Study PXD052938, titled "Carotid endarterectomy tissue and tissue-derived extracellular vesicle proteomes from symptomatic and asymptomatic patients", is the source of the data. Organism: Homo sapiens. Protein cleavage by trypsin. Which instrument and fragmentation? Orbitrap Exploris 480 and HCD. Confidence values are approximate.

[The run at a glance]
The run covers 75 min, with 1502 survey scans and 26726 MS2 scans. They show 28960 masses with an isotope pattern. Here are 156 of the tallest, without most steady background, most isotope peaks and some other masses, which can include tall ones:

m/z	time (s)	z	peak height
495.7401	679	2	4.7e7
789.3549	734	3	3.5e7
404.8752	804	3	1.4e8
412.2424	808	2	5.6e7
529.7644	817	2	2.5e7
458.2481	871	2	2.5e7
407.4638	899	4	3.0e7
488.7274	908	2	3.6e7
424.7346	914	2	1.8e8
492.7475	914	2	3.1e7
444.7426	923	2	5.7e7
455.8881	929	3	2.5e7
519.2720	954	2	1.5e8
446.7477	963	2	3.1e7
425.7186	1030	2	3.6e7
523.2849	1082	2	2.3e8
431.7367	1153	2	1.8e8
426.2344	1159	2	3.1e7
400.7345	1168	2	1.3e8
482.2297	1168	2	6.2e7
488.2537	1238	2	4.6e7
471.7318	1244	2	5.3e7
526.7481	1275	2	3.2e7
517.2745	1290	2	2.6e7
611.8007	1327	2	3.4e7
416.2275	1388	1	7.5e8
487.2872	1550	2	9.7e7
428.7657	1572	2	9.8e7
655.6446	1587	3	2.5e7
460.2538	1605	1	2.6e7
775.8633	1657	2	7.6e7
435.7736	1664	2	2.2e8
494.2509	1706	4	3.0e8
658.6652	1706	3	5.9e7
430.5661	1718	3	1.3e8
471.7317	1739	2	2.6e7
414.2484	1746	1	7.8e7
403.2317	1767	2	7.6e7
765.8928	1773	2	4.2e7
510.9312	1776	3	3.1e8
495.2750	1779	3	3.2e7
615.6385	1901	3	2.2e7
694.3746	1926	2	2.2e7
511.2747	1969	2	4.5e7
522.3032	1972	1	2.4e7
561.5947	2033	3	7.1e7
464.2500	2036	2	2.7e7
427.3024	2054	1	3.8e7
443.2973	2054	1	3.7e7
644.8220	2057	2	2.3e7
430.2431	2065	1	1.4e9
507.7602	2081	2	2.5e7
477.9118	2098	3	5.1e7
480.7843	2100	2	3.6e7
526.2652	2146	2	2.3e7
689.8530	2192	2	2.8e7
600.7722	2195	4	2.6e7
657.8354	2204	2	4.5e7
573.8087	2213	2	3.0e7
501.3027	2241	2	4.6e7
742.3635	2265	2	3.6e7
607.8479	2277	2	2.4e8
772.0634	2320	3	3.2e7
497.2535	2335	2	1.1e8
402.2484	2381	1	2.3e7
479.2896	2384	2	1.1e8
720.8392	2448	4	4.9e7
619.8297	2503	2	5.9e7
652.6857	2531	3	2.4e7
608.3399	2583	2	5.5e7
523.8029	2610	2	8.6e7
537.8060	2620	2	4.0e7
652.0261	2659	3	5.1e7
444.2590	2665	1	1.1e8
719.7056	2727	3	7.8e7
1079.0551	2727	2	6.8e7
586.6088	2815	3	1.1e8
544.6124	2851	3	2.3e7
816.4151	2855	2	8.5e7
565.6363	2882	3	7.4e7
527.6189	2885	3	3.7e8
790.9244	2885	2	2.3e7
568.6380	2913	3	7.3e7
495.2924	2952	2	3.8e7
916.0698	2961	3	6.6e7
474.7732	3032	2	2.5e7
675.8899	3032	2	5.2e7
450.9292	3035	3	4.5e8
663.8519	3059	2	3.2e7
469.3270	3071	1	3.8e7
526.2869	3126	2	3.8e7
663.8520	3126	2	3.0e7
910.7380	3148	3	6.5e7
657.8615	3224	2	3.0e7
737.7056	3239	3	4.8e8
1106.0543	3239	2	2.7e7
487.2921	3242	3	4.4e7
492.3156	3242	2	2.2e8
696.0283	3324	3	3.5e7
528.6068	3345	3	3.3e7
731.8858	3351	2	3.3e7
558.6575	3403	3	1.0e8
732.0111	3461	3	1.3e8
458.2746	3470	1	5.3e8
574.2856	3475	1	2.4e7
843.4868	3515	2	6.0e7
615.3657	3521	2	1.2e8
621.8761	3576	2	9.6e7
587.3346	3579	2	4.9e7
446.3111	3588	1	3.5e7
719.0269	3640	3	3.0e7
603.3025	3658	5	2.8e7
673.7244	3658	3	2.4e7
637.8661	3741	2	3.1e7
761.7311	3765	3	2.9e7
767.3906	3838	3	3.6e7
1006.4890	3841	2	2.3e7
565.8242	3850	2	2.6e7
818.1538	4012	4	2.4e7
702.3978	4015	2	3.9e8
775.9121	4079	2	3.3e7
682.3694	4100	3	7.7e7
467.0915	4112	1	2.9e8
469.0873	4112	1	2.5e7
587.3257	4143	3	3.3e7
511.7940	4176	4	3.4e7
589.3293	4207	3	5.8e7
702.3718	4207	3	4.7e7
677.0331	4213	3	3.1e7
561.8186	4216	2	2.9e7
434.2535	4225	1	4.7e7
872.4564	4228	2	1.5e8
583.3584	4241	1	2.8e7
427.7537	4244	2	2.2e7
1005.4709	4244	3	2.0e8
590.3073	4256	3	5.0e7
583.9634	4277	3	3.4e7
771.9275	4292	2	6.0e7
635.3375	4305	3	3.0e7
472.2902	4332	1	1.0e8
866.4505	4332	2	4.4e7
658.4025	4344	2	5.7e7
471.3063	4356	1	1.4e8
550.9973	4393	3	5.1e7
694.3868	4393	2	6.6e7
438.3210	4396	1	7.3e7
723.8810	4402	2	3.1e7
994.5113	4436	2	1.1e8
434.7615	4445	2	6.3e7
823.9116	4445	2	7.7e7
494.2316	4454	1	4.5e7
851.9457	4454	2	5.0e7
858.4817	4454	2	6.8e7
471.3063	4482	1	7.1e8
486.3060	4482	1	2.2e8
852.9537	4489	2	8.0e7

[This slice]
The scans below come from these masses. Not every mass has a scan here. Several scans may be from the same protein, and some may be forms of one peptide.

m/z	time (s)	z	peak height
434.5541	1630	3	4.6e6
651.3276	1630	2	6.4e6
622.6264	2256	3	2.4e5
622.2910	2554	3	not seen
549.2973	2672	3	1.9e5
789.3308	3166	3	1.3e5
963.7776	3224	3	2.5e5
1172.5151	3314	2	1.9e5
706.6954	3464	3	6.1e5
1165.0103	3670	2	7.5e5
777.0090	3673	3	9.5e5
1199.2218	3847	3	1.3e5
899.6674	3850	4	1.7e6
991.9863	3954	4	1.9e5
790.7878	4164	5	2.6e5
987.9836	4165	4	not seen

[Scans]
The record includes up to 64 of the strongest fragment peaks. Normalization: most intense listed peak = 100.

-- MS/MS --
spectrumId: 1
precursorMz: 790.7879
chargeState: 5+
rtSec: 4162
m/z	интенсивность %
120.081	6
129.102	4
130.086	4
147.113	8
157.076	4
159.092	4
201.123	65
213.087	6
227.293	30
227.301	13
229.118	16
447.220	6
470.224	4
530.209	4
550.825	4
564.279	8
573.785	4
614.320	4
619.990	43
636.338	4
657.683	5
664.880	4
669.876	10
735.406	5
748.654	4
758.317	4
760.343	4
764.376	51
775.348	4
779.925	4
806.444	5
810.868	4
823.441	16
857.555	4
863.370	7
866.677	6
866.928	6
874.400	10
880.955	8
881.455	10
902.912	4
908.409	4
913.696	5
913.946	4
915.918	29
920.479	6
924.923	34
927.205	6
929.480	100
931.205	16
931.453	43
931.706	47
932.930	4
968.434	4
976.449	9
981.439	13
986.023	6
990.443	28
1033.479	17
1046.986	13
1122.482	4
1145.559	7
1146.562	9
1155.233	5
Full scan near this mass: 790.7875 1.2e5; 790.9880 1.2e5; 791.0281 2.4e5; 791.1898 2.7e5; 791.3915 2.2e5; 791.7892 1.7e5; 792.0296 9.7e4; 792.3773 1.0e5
Matched peaks:
y1-H2O	129.10
y1-NH3	130.09
y1	147.11
a2	201.12
int(PD)	213.09
b2	229.12
b5-H2O	470.22
int(PDSTE)	530.21
y9(2+)	550.83
y16(3+)	619.99
y17(3+)	657.68
y11(2+)	664.88
y13(2+)	779.93
y14(2+)	823.44
y7	857.56
b15(2+)	874.40
y15(2+)	880.96
y15(2+) isotope	881.46
b16-H2O(2+)	915.92
y16-H2O(2+)	920.48
b16(2+)	924.92
y16(2+)	929.48
b17-H2O(2+)	981.44
y17(2+)	986.02
b17(2+)	990.44
b18(2+)	1046.99
What it could be:
1. DIASTPHELYRN(+0.98)DYATMLPDSTEIDQDTINRIIK - 80%
Source protein: Collagen alpha-2(VI) chain (COL6A2, P12110), if the peptide is right

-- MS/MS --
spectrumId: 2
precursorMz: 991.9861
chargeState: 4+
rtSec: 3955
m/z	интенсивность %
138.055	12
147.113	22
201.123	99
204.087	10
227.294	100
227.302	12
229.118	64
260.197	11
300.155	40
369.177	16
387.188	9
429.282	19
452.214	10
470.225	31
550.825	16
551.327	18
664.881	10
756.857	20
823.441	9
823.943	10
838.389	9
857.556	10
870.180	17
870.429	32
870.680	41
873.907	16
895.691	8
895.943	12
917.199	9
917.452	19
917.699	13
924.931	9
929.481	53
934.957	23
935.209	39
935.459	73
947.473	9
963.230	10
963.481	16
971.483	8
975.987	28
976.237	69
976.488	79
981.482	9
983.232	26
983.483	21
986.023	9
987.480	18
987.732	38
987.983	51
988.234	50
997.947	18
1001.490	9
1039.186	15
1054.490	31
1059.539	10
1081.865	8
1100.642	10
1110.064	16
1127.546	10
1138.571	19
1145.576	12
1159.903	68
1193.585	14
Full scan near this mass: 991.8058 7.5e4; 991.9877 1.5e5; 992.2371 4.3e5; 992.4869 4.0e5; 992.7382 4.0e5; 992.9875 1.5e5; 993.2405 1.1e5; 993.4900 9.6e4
Matched peaks:
y1	147.11
a2	201.12
b2	229.12
y2	260.20
b3	300.16
b4-H2O	369.18
b4	387.19
y7(2+)	429.28
b5-H2O	470.23
y9(2+)	550.83
y9(2+) isotope	551.33
y11(2+)	664.88
b13(2+)	756.86
y14(2+)	823.44
y14(2+) isotope	823.94
b14(2+)	838.39
y7	857.56
b15(2+)	873.91
y31(4+)	917.20
y31(4+) isotope	917.45
y31(4+) 2nd isotope	917.70
y16(2+)	929.48
y32(4+)	934.96
y32(4+) isotope	935.21
y32(4+) 2nd isotope	935.46
y33(4+)	963.23
y33(4+) isotope	963.48
precursor-CH4SO(4+)	975.99
precursor-CH4SO(4+) isotope	976.24
precursor-CH4SO(4+) 2nd isotope	976.49
y17(2+)	986.02
precursor-H2O(4+)	987.48
precursor-NH3(4+)	987.73
precursor-NH3(4+) isotope	987.98
precursor-NH3(4+) 2nd isotope	988.23
b17(2+)	997.95
b18(2+)	1054.49
y18(2+)	1059.54
y27(3+)	1081.87
y9	1100.64
y19(2+)	1110.06
b10	1127.55
y20(2+)	1145.58
y29(3+)	1159.90
y30(3+)	1193.59
What it could be:
1. DIASTPHELYRNDYATM(+15.99)LPDSTEIDQDTINRIIK - 99%
Source protein: Collagen alpha-2(VI) chain (COL6A2, P12110)

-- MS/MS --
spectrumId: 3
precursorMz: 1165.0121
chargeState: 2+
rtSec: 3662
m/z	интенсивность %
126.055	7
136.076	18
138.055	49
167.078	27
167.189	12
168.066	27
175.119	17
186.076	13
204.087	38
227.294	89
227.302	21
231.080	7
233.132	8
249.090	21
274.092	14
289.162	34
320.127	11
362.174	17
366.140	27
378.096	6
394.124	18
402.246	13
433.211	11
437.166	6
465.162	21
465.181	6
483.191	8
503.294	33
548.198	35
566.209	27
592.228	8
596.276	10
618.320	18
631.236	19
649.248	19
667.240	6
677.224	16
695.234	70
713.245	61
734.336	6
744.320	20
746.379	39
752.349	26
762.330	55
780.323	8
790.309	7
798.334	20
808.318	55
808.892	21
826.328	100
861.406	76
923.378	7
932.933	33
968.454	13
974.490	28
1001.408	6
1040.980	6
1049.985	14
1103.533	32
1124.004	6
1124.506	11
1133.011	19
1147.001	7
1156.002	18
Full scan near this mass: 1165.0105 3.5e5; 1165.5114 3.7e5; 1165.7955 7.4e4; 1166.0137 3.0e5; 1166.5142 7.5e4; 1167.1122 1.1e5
Matched peaks:
imm(Y)	136.08
y1	175.12
int(TM(+15.99)-H2O)	231.08
int(TM(+15.99))	249.09
y2	289.16
int(ATM(+15.99))	320.13
int(TM(+15.99)L)	362.17
b3	394.12
y3	402.25
int(ATM(+15.99)L)	433.21
a4	437.17
b4	465.16
int(YATM(+15.99))	483.19
y4	503.29
b5-H2O	548.20
b5	566.21
y5	618.32
b6-CH4SO	649.25
b6-H2O	695.23
b6	713.25
y6	746.38
y13(2+)	752.35
b7-CH4SO	762.33
a7	798.33
b7-H2O	808.32
y14(2+)	808.89
b7	826.33
y7	861.41
b8	923.38
y16(2+)	932.93
y17(2+)	968.45
y8	974.49
y18-H2O(2+)	1040.98
y18(2+)	1049.99
y9	1103.53
precursor-CH4SO(2+)	1133.01
precursor-H2O(2+)	1156.00
What it could be:
1. N(+0.98)DYATM(+15.99)LPDSTEIDQDTINR - 99%
Source protein: Collagen alpha-2(VI) chain (COL6A2, P12110)

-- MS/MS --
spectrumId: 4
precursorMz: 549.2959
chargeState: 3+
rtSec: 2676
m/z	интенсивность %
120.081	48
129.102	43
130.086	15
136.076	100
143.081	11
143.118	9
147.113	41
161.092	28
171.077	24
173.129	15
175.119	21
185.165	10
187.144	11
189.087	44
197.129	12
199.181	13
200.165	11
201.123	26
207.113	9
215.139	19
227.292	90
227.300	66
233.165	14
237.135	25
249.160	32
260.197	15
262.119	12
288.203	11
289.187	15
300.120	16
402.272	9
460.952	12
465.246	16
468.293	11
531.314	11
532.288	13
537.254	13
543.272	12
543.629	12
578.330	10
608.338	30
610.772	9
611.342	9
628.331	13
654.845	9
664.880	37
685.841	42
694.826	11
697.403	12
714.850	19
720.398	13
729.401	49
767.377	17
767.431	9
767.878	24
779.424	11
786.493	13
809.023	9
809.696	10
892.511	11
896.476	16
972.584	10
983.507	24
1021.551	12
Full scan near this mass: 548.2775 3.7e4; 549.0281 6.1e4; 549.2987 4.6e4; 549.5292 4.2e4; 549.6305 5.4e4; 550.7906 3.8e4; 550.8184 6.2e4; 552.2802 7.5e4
Against scan 2, the neutral mass is about 2319.05 Da lighter. Shared peaks include that scan's y1, y2 and y11(2+).
Matched peaks:
y1-H2O	129.10
y1-NH3	130.09
y1	147.11
a2	161.09
b2-H2O	171.08
y3(2+)	187.14
b2	189.09
y2	260.20
b3-H2O	300.12
y10(2+)	608.34
y11(2+)	664.88
y12-H2O(2+)	720.40
y12(2+)	729.40
y8	972.58
What it could be:
1. STEIDQDTINRIIK - 99%
Source protein: Collagen alpha-2(VI) chain (COL6A2, P12110)

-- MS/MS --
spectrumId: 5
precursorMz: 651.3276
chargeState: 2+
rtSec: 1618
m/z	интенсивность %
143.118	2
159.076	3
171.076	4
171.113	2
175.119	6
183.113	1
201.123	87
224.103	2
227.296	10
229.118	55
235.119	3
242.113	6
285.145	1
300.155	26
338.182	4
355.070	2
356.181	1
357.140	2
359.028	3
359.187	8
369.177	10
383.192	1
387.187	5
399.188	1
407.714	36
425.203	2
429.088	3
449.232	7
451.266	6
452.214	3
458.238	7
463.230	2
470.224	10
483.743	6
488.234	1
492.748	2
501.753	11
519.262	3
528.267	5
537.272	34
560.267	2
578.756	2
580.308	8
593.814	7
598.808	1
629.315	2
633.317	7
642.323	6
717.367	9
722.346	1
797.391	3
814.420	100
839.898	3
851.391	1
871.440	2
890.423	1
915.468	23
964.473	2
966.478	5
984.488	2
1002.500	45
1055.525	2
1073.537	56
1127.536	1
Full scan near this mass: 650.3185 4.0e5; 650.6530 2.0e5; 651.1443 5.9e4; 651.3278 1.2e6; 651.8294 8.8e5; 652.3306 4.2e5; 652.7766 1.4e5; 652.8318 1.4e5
Compared with scan 2, this peptide measures about 2663.27 Da lighter. Recurring here: scan 2's b2, b3, b4 and b10.
Matched peaks:
int(AS)	159.08
y1	175.12
a2	201.12
b2	229.12
int(PH)	235.12
b3	300.16
y2	338.18
y5(2+)	359.19
b4-H2O	369.18
b4	387.19
y6(2+)	407.71
y7-H2O(2+)	449.23
y3	451.27
y7(2+)	458.24
b5-H2O	470.22
b5	488.23
y8-H2O(2+)	492.75
y8(2+)	501.75
y9-H2O(2+)	528.27
y9(2+)	537.27
y4	580.31
y10(2+)	593.81
precursor-H2O(2+)	642.32
y5	717.37
b7	722.35
y6-NH3	797.39
y6	814.42
b8	851.39
y7	915.47
b9	964.47
y8-H2O	984.49
y8	1002.50
y9-H2O	1055.53
y9	1073.54
b10	1127.54
What it could be:
1. DIASTPHELYR - 99%
Source protein: Collagen alpha-2(VI) chain (COL6A2, P12110)

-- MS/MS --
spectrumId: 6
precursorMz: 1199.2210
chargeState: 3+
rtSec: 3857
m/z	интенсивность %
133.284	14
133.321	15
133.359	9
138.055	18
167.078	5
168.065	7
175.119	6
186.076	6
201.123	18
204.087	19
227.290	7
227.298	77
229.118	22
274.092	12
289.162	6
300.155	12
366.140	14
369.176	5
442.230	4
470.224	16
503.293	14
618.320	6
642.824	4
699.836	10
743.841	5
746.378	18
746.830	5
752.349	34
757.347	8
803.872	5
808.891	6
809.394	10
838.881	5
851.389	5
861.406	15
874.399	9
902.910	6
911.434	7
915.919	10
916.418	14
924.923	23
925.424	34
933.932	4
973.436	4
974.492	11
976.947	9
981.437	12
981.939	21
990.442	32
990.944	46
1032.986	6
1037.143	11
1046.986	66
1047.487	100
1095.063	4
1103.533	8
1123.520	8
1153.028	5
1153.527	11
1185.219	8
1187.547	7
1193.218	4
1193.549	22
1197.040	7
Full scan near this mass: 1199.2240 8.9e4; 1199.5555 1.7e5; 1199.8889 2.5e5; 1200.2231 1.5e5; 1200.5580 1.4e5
Relative to scan 3, this peptide measures about 1266.63 Da heavier. Shared peaks include that scan's y4, y5, y6, y7, y8, y9, y13(2+) and y14(2+).
Matched peaks:
y1	175.12
a2	201.12
b2	229.12
y2	289.16
b3	300.16
b4-H2O	369.18
b5-H2O	470.22
y4	503.29
y5	618.32
b12(2+)	699.84
y13-NH3(2+)	743.84
y6	746.38
y13(2+)	752.35
b13(2+)	757.35
y14(2+)	808.89
y14(2+) isotope	809.39
b14(2+)	838.88
b8	851.39
y7	861.41
b15(2+)	874.40
b16-H2O(2+)	915.92
b16-NH3(2+)	916.42
b16(2+)	924.92
b16(2+) isotope	925.42
y8	974.49
b17-H2O(2+)	981.44
b17-NH3(2+)	981.94
b17(2+)	990.44
b17(2+) isotope	990.94
y18-H2O(2+)	1032.99
b18(2+)	1046.99
b18(2+) isotope	1047.49
y9	1103.53
b20(2+)	1153.03
b20(2+) isotope	1153.53
y10-NH3	1187.55
precursor-H2O(3+)	1193.22
precursor-NH3(3+)	1193.55
What it could be:
1. DIASTPHELYRN(+0.98)DYATMLPDSTEIDQDTINR - 90%
Source protein: Collagen alpha-2(VI) chain (COL6A2, P12110)

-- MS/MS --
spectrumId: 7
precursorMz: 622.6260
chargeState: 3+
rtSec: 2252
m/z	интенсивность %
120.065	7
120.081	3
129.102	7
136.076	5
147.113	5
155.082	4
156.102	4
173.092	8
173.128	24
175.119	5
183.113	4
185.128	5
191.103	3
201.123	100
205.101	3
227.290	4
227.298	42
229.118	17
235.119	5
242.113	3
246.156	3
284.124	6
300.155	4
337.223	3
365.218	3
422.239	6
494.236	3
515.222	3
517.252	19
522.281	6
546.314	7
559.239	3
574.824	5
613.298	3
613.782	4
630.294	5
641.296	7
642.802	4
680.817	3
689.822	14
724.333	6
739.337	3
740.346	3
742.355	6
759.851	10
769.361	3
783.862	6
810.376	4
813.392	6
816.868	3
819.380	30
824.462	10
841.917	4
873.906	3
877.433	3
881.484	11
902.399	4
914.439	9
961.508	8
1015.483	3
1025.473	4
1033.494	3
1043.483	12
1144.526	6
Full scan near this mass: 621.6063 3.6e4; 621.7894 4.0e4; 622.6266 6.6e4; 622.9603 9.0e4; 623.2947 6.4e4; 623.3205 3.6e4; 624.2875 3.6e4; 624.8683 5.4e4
Relative to scan 5, this peptide measures about 564.22 Da heavier. Shared peaks include scan 5's b2 and b3. Moved by the same mass, divided by the ion's charge: that scan's y1 to 739.34 (y6 here), y2 to 902.40 (y7 here), y3 to 1015.48 (y8 here), y4 to 1144.53 (y9 here), y5(2+) to 641.30 (y10(2+) here).
Matched peaks:
y1	120.07
imm(Y)	136.08
y2-H2O	173.09
int(IA)	185.13
y2	191.10
a2	201.12
b2	229.12
int(PH)	235.12
b3	300.16
y10(2+)	641.30
y11-H2O(2+)	680.82
y11(2+)	689.82
y6	739.34
y12(2+)	740.35
y13(2+)	783.86
y14-H2O(2+)	810.38
y14(2+)	819.38
b15(2+)	873.91
y7	902.40
y8	1015.48
y9	1144.53
What it could be:
1. DIASTPHELYRNDYAT - 99%
Source protein: Collagen alpha-2(VI) chain (COL6A2, P12110)

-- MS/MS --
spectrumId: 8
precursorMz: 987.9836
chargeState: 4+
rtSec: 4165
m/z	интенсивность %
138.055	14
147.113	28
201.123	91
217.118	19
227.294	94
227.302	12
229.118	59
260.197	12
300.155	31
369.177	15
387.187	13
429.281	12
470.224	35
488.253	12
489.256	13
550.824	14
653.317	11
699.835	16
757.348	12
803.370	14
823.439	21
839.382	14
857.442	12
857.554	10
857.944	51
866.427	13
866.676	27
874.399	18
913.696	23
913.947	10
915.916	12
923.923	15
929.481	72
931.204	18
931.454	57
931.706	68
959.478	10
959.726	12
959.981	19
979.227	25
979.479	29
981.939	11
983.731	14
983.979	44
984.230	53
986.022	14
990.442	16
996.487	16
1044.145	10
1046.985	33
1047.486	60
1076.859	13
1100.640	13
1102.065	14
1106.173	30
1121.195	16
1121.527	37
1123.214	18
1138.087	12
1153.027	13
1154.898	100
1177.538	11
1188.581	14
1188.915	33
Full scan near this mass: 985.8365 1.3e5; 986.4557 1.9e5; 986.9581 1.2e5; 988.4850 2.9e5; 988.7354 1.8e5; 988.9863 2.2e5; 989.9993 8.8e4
Against scan 2, this peptide measures about 16.01 Da lighter. Recurring here: that scan's y2, y7, y7(2+), y9, y9(2+), y14(2+), y16(2+) and y17(2+). Shifted by that mass, divided by the ion's charge: that scan's y19(2+) to 1102.07.
Matched peaks:
y1	147.11
a2	201.12
b2	229.12
y2	260.20
b3	300.16
b4-H2O	369.18
b4	387.19
y7(2+)	429.28
b5-H2O	470.22
y9(2+)	550.82
y14(2+)	823.44
y7	857.55
b23(3+)	874.40
b16-NH3(2+)	915.92
y16(2+)	929.48
precursor-NH3(4+)	983.73
precursor-NH3(4+) isotope	983.98
precursor-NH3(4+) 2nd isotope	984.23
y17(2+)	986.02
y9	1100.64
y19(2+)	1102.07
What it could be:
1. DIASTPHELYRNDYATMLPDSTEIDQDTINRIIK - 90%
Source protein: Collagen alpha-2(VI) chain (COL6A2, P12110)

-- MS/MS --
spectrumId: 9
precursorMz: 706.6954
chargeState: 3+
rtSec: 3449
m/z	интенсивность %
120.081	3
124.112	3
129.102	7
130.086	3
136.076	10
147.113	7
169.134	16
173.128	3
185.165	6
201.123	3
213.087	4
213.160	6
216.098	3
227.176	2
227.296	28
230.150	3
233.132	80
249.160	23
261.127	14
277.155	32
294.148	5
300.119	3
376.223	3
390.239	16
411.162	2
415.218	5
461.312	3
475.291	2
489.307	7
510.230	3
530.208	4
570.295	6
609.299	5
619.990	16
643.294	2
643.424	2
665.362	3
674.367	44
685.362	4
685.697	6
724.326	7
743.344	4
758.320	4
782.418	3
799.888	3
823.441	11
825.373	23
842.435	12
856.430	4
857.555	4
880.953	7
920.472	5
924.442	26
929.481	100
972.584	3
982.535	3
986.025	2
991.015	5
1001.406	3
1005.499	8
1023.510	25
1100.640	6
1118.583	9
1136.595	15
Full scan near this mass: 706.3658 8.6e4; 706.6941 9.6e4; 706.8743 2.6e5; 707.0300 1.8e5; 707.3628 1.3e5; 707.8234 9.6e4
Relative to scan 2, this peptide measures about 1846.85 Da lighter. Shared peaks include scan 2's y1, y7, y9, y14(2+), y16(2+) and y17(2+).
Matched peaks:
y1-H2O	129.10
y1-NH3	130.09
y1	147.11
a2	233.13
b2	261.13
int(PDS)	300.12
int(PDSTE)	530.21
y16(3+)	619.99
int(PDSTEI)	643.29
y5	643.42
precursor-CH4SO(3+)	685.36
precursor-CH4SO(3+) isotope	685.70
y14(2+)	823.44
y7	857.56
y15(2+)	880.95
y16-H2O(2+)	920.47
y16(2+)	929.48
y8	972.58
y17(2+)	986.03
y9	1100.64
What it could be:
1. M(+15.99)LPDSTEIDQDTINRIIK - 99%
Source protein: Collagen alpha-2(VI) chain (COL6A2, P12110)

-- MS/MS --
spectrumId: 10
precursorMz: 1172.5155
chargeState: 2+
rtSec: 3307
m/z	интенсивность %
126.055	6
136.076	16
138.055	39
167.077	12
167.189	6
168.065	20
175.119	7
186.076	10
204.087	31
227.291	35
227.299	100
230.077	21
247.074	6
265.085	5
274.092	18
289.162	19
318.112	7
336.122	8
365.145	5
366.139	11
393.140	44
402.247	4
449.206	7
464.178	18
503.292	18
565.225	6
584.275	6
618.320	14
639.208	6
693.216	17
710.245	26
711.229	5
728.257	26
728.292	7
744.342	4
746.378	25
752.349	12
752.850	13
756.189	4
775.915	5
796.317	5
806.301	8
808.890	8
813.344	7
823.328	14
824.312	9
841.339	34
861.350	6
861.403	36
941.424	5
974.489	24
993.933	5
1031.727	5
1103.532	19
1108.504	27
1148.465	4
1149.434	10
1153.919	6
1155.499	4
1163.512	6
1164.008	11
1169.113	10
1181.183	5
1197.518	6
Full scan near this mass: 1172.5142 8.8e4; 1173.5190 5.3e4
Matched peaks: -
What it could be: no reliable match

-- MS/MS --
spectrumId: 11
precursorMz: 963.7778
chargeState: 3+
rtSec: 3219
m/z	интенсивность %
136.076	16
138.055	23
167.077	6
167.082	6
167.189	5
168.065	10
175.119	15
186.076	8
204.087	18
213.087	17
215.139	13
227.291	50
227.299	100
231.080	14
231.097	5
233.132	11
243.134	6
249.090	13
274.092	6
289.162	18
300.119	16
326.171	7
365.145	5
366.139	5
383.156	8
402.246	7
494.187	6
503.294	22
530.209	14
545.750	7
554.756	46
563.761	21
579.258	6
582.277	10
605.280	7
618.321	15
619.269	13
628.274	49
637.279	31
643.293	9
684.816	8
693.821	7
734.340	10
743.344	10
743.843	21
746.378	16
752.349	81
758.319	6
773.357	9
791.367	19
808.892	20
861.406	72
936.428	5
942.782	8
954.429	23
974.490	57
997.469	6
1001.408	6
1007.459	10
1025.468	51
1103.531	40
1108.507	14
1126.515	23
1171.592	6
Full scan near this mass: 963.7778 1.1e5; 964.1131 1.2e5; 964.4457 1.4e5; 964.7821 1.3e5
Compared with scan 3, the neutral mass is about 560.30 Da heavier. The peaks in common include that scan's y4, y5, y6, y7, y8, y9, y13(2+) and y14(2+). Shifted by that mass: that scan's b3 to 954.43 (b7 here), b4 to 1025.47 (b8 here), b5 to 1126.52 (b9 here).
Matched peaks:
imm(Y)	136.08
y1	175.12
int(PD)	213.09
a2	215.14
int(TM(+15.99)-H2O)	231.08
int(TE)	231.10
b2	243.13
int(TM(+15.99))	249.09
y2	289.16
int(PDS)	300.12
int(LPD)	326.17
y3	402.25
y4	503.29
int(PDSTE)	530.21
b9-H2O(2+)	554.76
b9(2+)	563.76
y5	618.32
b10-H2O(2+)	628.27
b10(2+)	637.28
int(PDSTEI)	643.29
b11-H2O(2+)	684.82
b11(2+)	693.82
y13-H2O(2+)	743.34
y13-NH3(2+)	743.84
y6	746.38
y13(2+)	752.35
b6-H2O	773.36
b6	791.37
y14(2+)	808.89
y7	861.41
b7-H2O	936.43
b7	954.43
y8	974.49
a8	997.47
b8-H2O	1007.46
b8	1025.47
y9	1103.53
b9-H2O	1108.51
b9	1126.52
What it could be:
1. ELYRNDYATM(+15.99)LPDSTEIDQDTINR - 99%
Source protein: Collagen alpha-2(VI) chain (COL6A2, P12110)

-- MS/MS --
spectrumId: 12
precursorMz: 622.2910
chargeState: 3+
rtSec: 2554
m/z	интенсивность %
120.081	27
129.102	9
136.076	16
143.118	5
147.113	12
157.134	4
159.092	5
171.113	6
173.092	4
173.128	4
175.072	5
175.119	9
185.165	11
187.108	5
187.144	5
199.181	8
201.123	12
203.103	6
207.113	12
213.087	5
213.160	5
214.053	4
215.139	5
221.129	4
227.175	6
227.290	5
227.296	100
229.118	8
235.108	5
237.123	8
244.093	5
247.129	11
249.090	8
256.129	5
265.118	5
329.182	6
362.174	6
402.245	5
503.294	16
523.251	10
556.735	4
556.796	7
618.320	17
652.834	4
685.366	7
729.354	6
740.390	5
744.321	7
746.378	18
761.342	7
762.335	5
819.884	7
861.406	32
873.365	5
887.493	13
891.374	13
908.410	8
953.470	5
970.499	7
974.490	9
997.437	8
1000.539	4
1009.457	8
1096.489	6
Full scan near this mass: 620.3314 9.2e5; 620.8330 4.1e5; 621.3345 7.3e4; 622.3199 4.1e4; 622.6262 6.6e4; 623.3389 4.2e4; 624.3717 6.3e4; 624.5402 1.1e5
Against scan 11, the neutral mass is about 1024.46 Da lighter. Recurring here: scan 11's y1, y3, y4, y5, y6, y7 and y8.
Matched peaks:
y1	175.12
b2	249.09
int(TIN)	329.18
b3	362.17
y3	402.25
y4	503.29
y5	618.32
y6-NH3	729.35
b7-H2O	744.32
y6	746.38
b7	762.34
y7	861.41
b8-H2O	873.37
b8	891.37
y8	974.49
What it could be:
1. TM(+15.99)LPDSTEIDQDTINR - 99%
Source protein: Collagen alpha-2(VI) chain (COL6A2, P12110)

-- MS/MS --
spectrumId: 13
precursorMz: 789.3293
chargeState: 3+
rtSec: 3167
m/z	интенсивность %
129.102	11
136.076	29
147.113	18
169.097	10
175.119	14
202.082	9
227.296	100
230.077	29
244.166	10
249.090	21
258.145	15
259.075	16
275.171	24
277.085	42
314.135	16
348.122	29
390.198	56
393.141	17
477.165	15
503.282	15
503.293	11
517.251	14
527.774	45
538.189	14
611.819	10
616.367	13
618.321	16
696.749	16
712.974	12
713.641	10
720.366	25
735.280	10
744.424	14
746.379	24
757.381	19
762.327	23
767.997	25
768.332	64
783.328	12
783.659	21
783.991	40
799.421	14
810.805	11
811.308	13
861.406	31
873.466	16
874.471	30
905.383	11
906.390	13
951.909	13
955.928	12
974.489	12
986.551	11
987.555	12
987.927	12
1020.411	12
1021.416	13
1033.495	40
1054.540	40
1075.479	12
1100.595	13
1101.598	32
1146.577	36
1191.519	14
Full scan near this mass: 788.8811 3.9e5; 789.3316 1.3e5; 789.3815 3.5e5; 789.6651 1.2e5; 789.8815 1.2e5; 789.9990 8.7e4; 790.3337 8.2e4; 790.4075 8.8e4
Matched peaks:
imm(Y)	136.08
y1	175.12
a2	202.08
b2	230.08
b3	393.14
y4	503.29
y5	618.32
y18(3+)	712.97
y6	746.38
precursor-CH4SO(3+)	768.00
precursor-CH4SO(3+) isotope	768.33
precursor-H2O(3+)	783.33
precursor-NH3(3+)	783.66
precursor-NH3(3+) isotope	783.99
y7	861.41
y16(2+)	951.91
y8	974.49
What it could be:
1. NDYATM(+15.99)LPDSTEIDQDTINR plus a calcium ion in place of two protons (+37.947 Da), site not determined - 40%
Source protein: Collagen alpha-2(VI) chain (COL6A2, P12110), if the peptide is right

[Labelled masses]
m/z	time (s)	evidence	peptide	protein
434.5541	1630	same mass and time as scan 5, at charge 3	DIASTPHELYR	COL6A2
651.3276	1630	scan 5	DIASTPHELYR	COL6A2
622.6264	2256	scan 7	DIASTPHELYRNDYAT	COL6A2
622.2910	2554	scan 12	TM(+15.99)LPDSTEIDQDTINR	COL6A2
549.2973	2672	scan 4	STEIDQDTINRIIK	COL6A2
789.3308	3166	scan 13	NDYATM(+15.99)LPDSTEIDQDTINR plus a calcium ion in place of two protons (+37.947 Da), site not determined (only a guess)	COL6A2, if the peptide is right
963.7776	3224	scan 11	ELYRNDYATM(+15.99)LPDSTEIDQDTINR	COL6A2
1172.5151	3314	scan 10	unassigned	-
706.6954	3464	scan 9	M(+15.99)LPDSTEIDQDTINRIIK	COL6A2
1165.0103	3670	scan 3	N(+0.98)DYATM(+15.99)LPDSTEIDQDTINR	COL6A2
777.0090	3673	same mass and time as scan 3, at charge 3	N(+0.98)DYATM(+15.99)LPDSTEIDQDTINR	COL6A2
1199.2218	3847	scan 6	DIASTPHELYRN(+0.98)DYATMLPDSTEIDQDTINR	COL6A2
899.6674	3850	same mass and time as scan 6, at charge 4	DIASTPHELYRN(+0.98)DYATMLPDSTEIDQDTINR	COL6A2
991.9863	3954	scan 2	DIASTPHELYRNDYATM(+15.99)LPDSTEIDQDTINRIIK	COL6A2
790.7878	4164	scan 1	DIASTPHELYRN(+0.98)DYATMLPDSTEIDQDTINRIIK (uncertain)	COL6A2, if the peptide is right
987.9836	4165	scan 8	DIASTPHELYRNDYATMLPDSTEIDQDTINRIIK	COL6A2

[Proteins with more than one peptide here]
- Scans 2, 3, 4, 5, 6, 7, 8, 9, 11 and 12: 9 peptides of Collagen alpha-2(VI) chain (COL6A2, P12110). These scans cover residues 203-236 of its 1019 residues. Scans 1 and 13 may belong here too.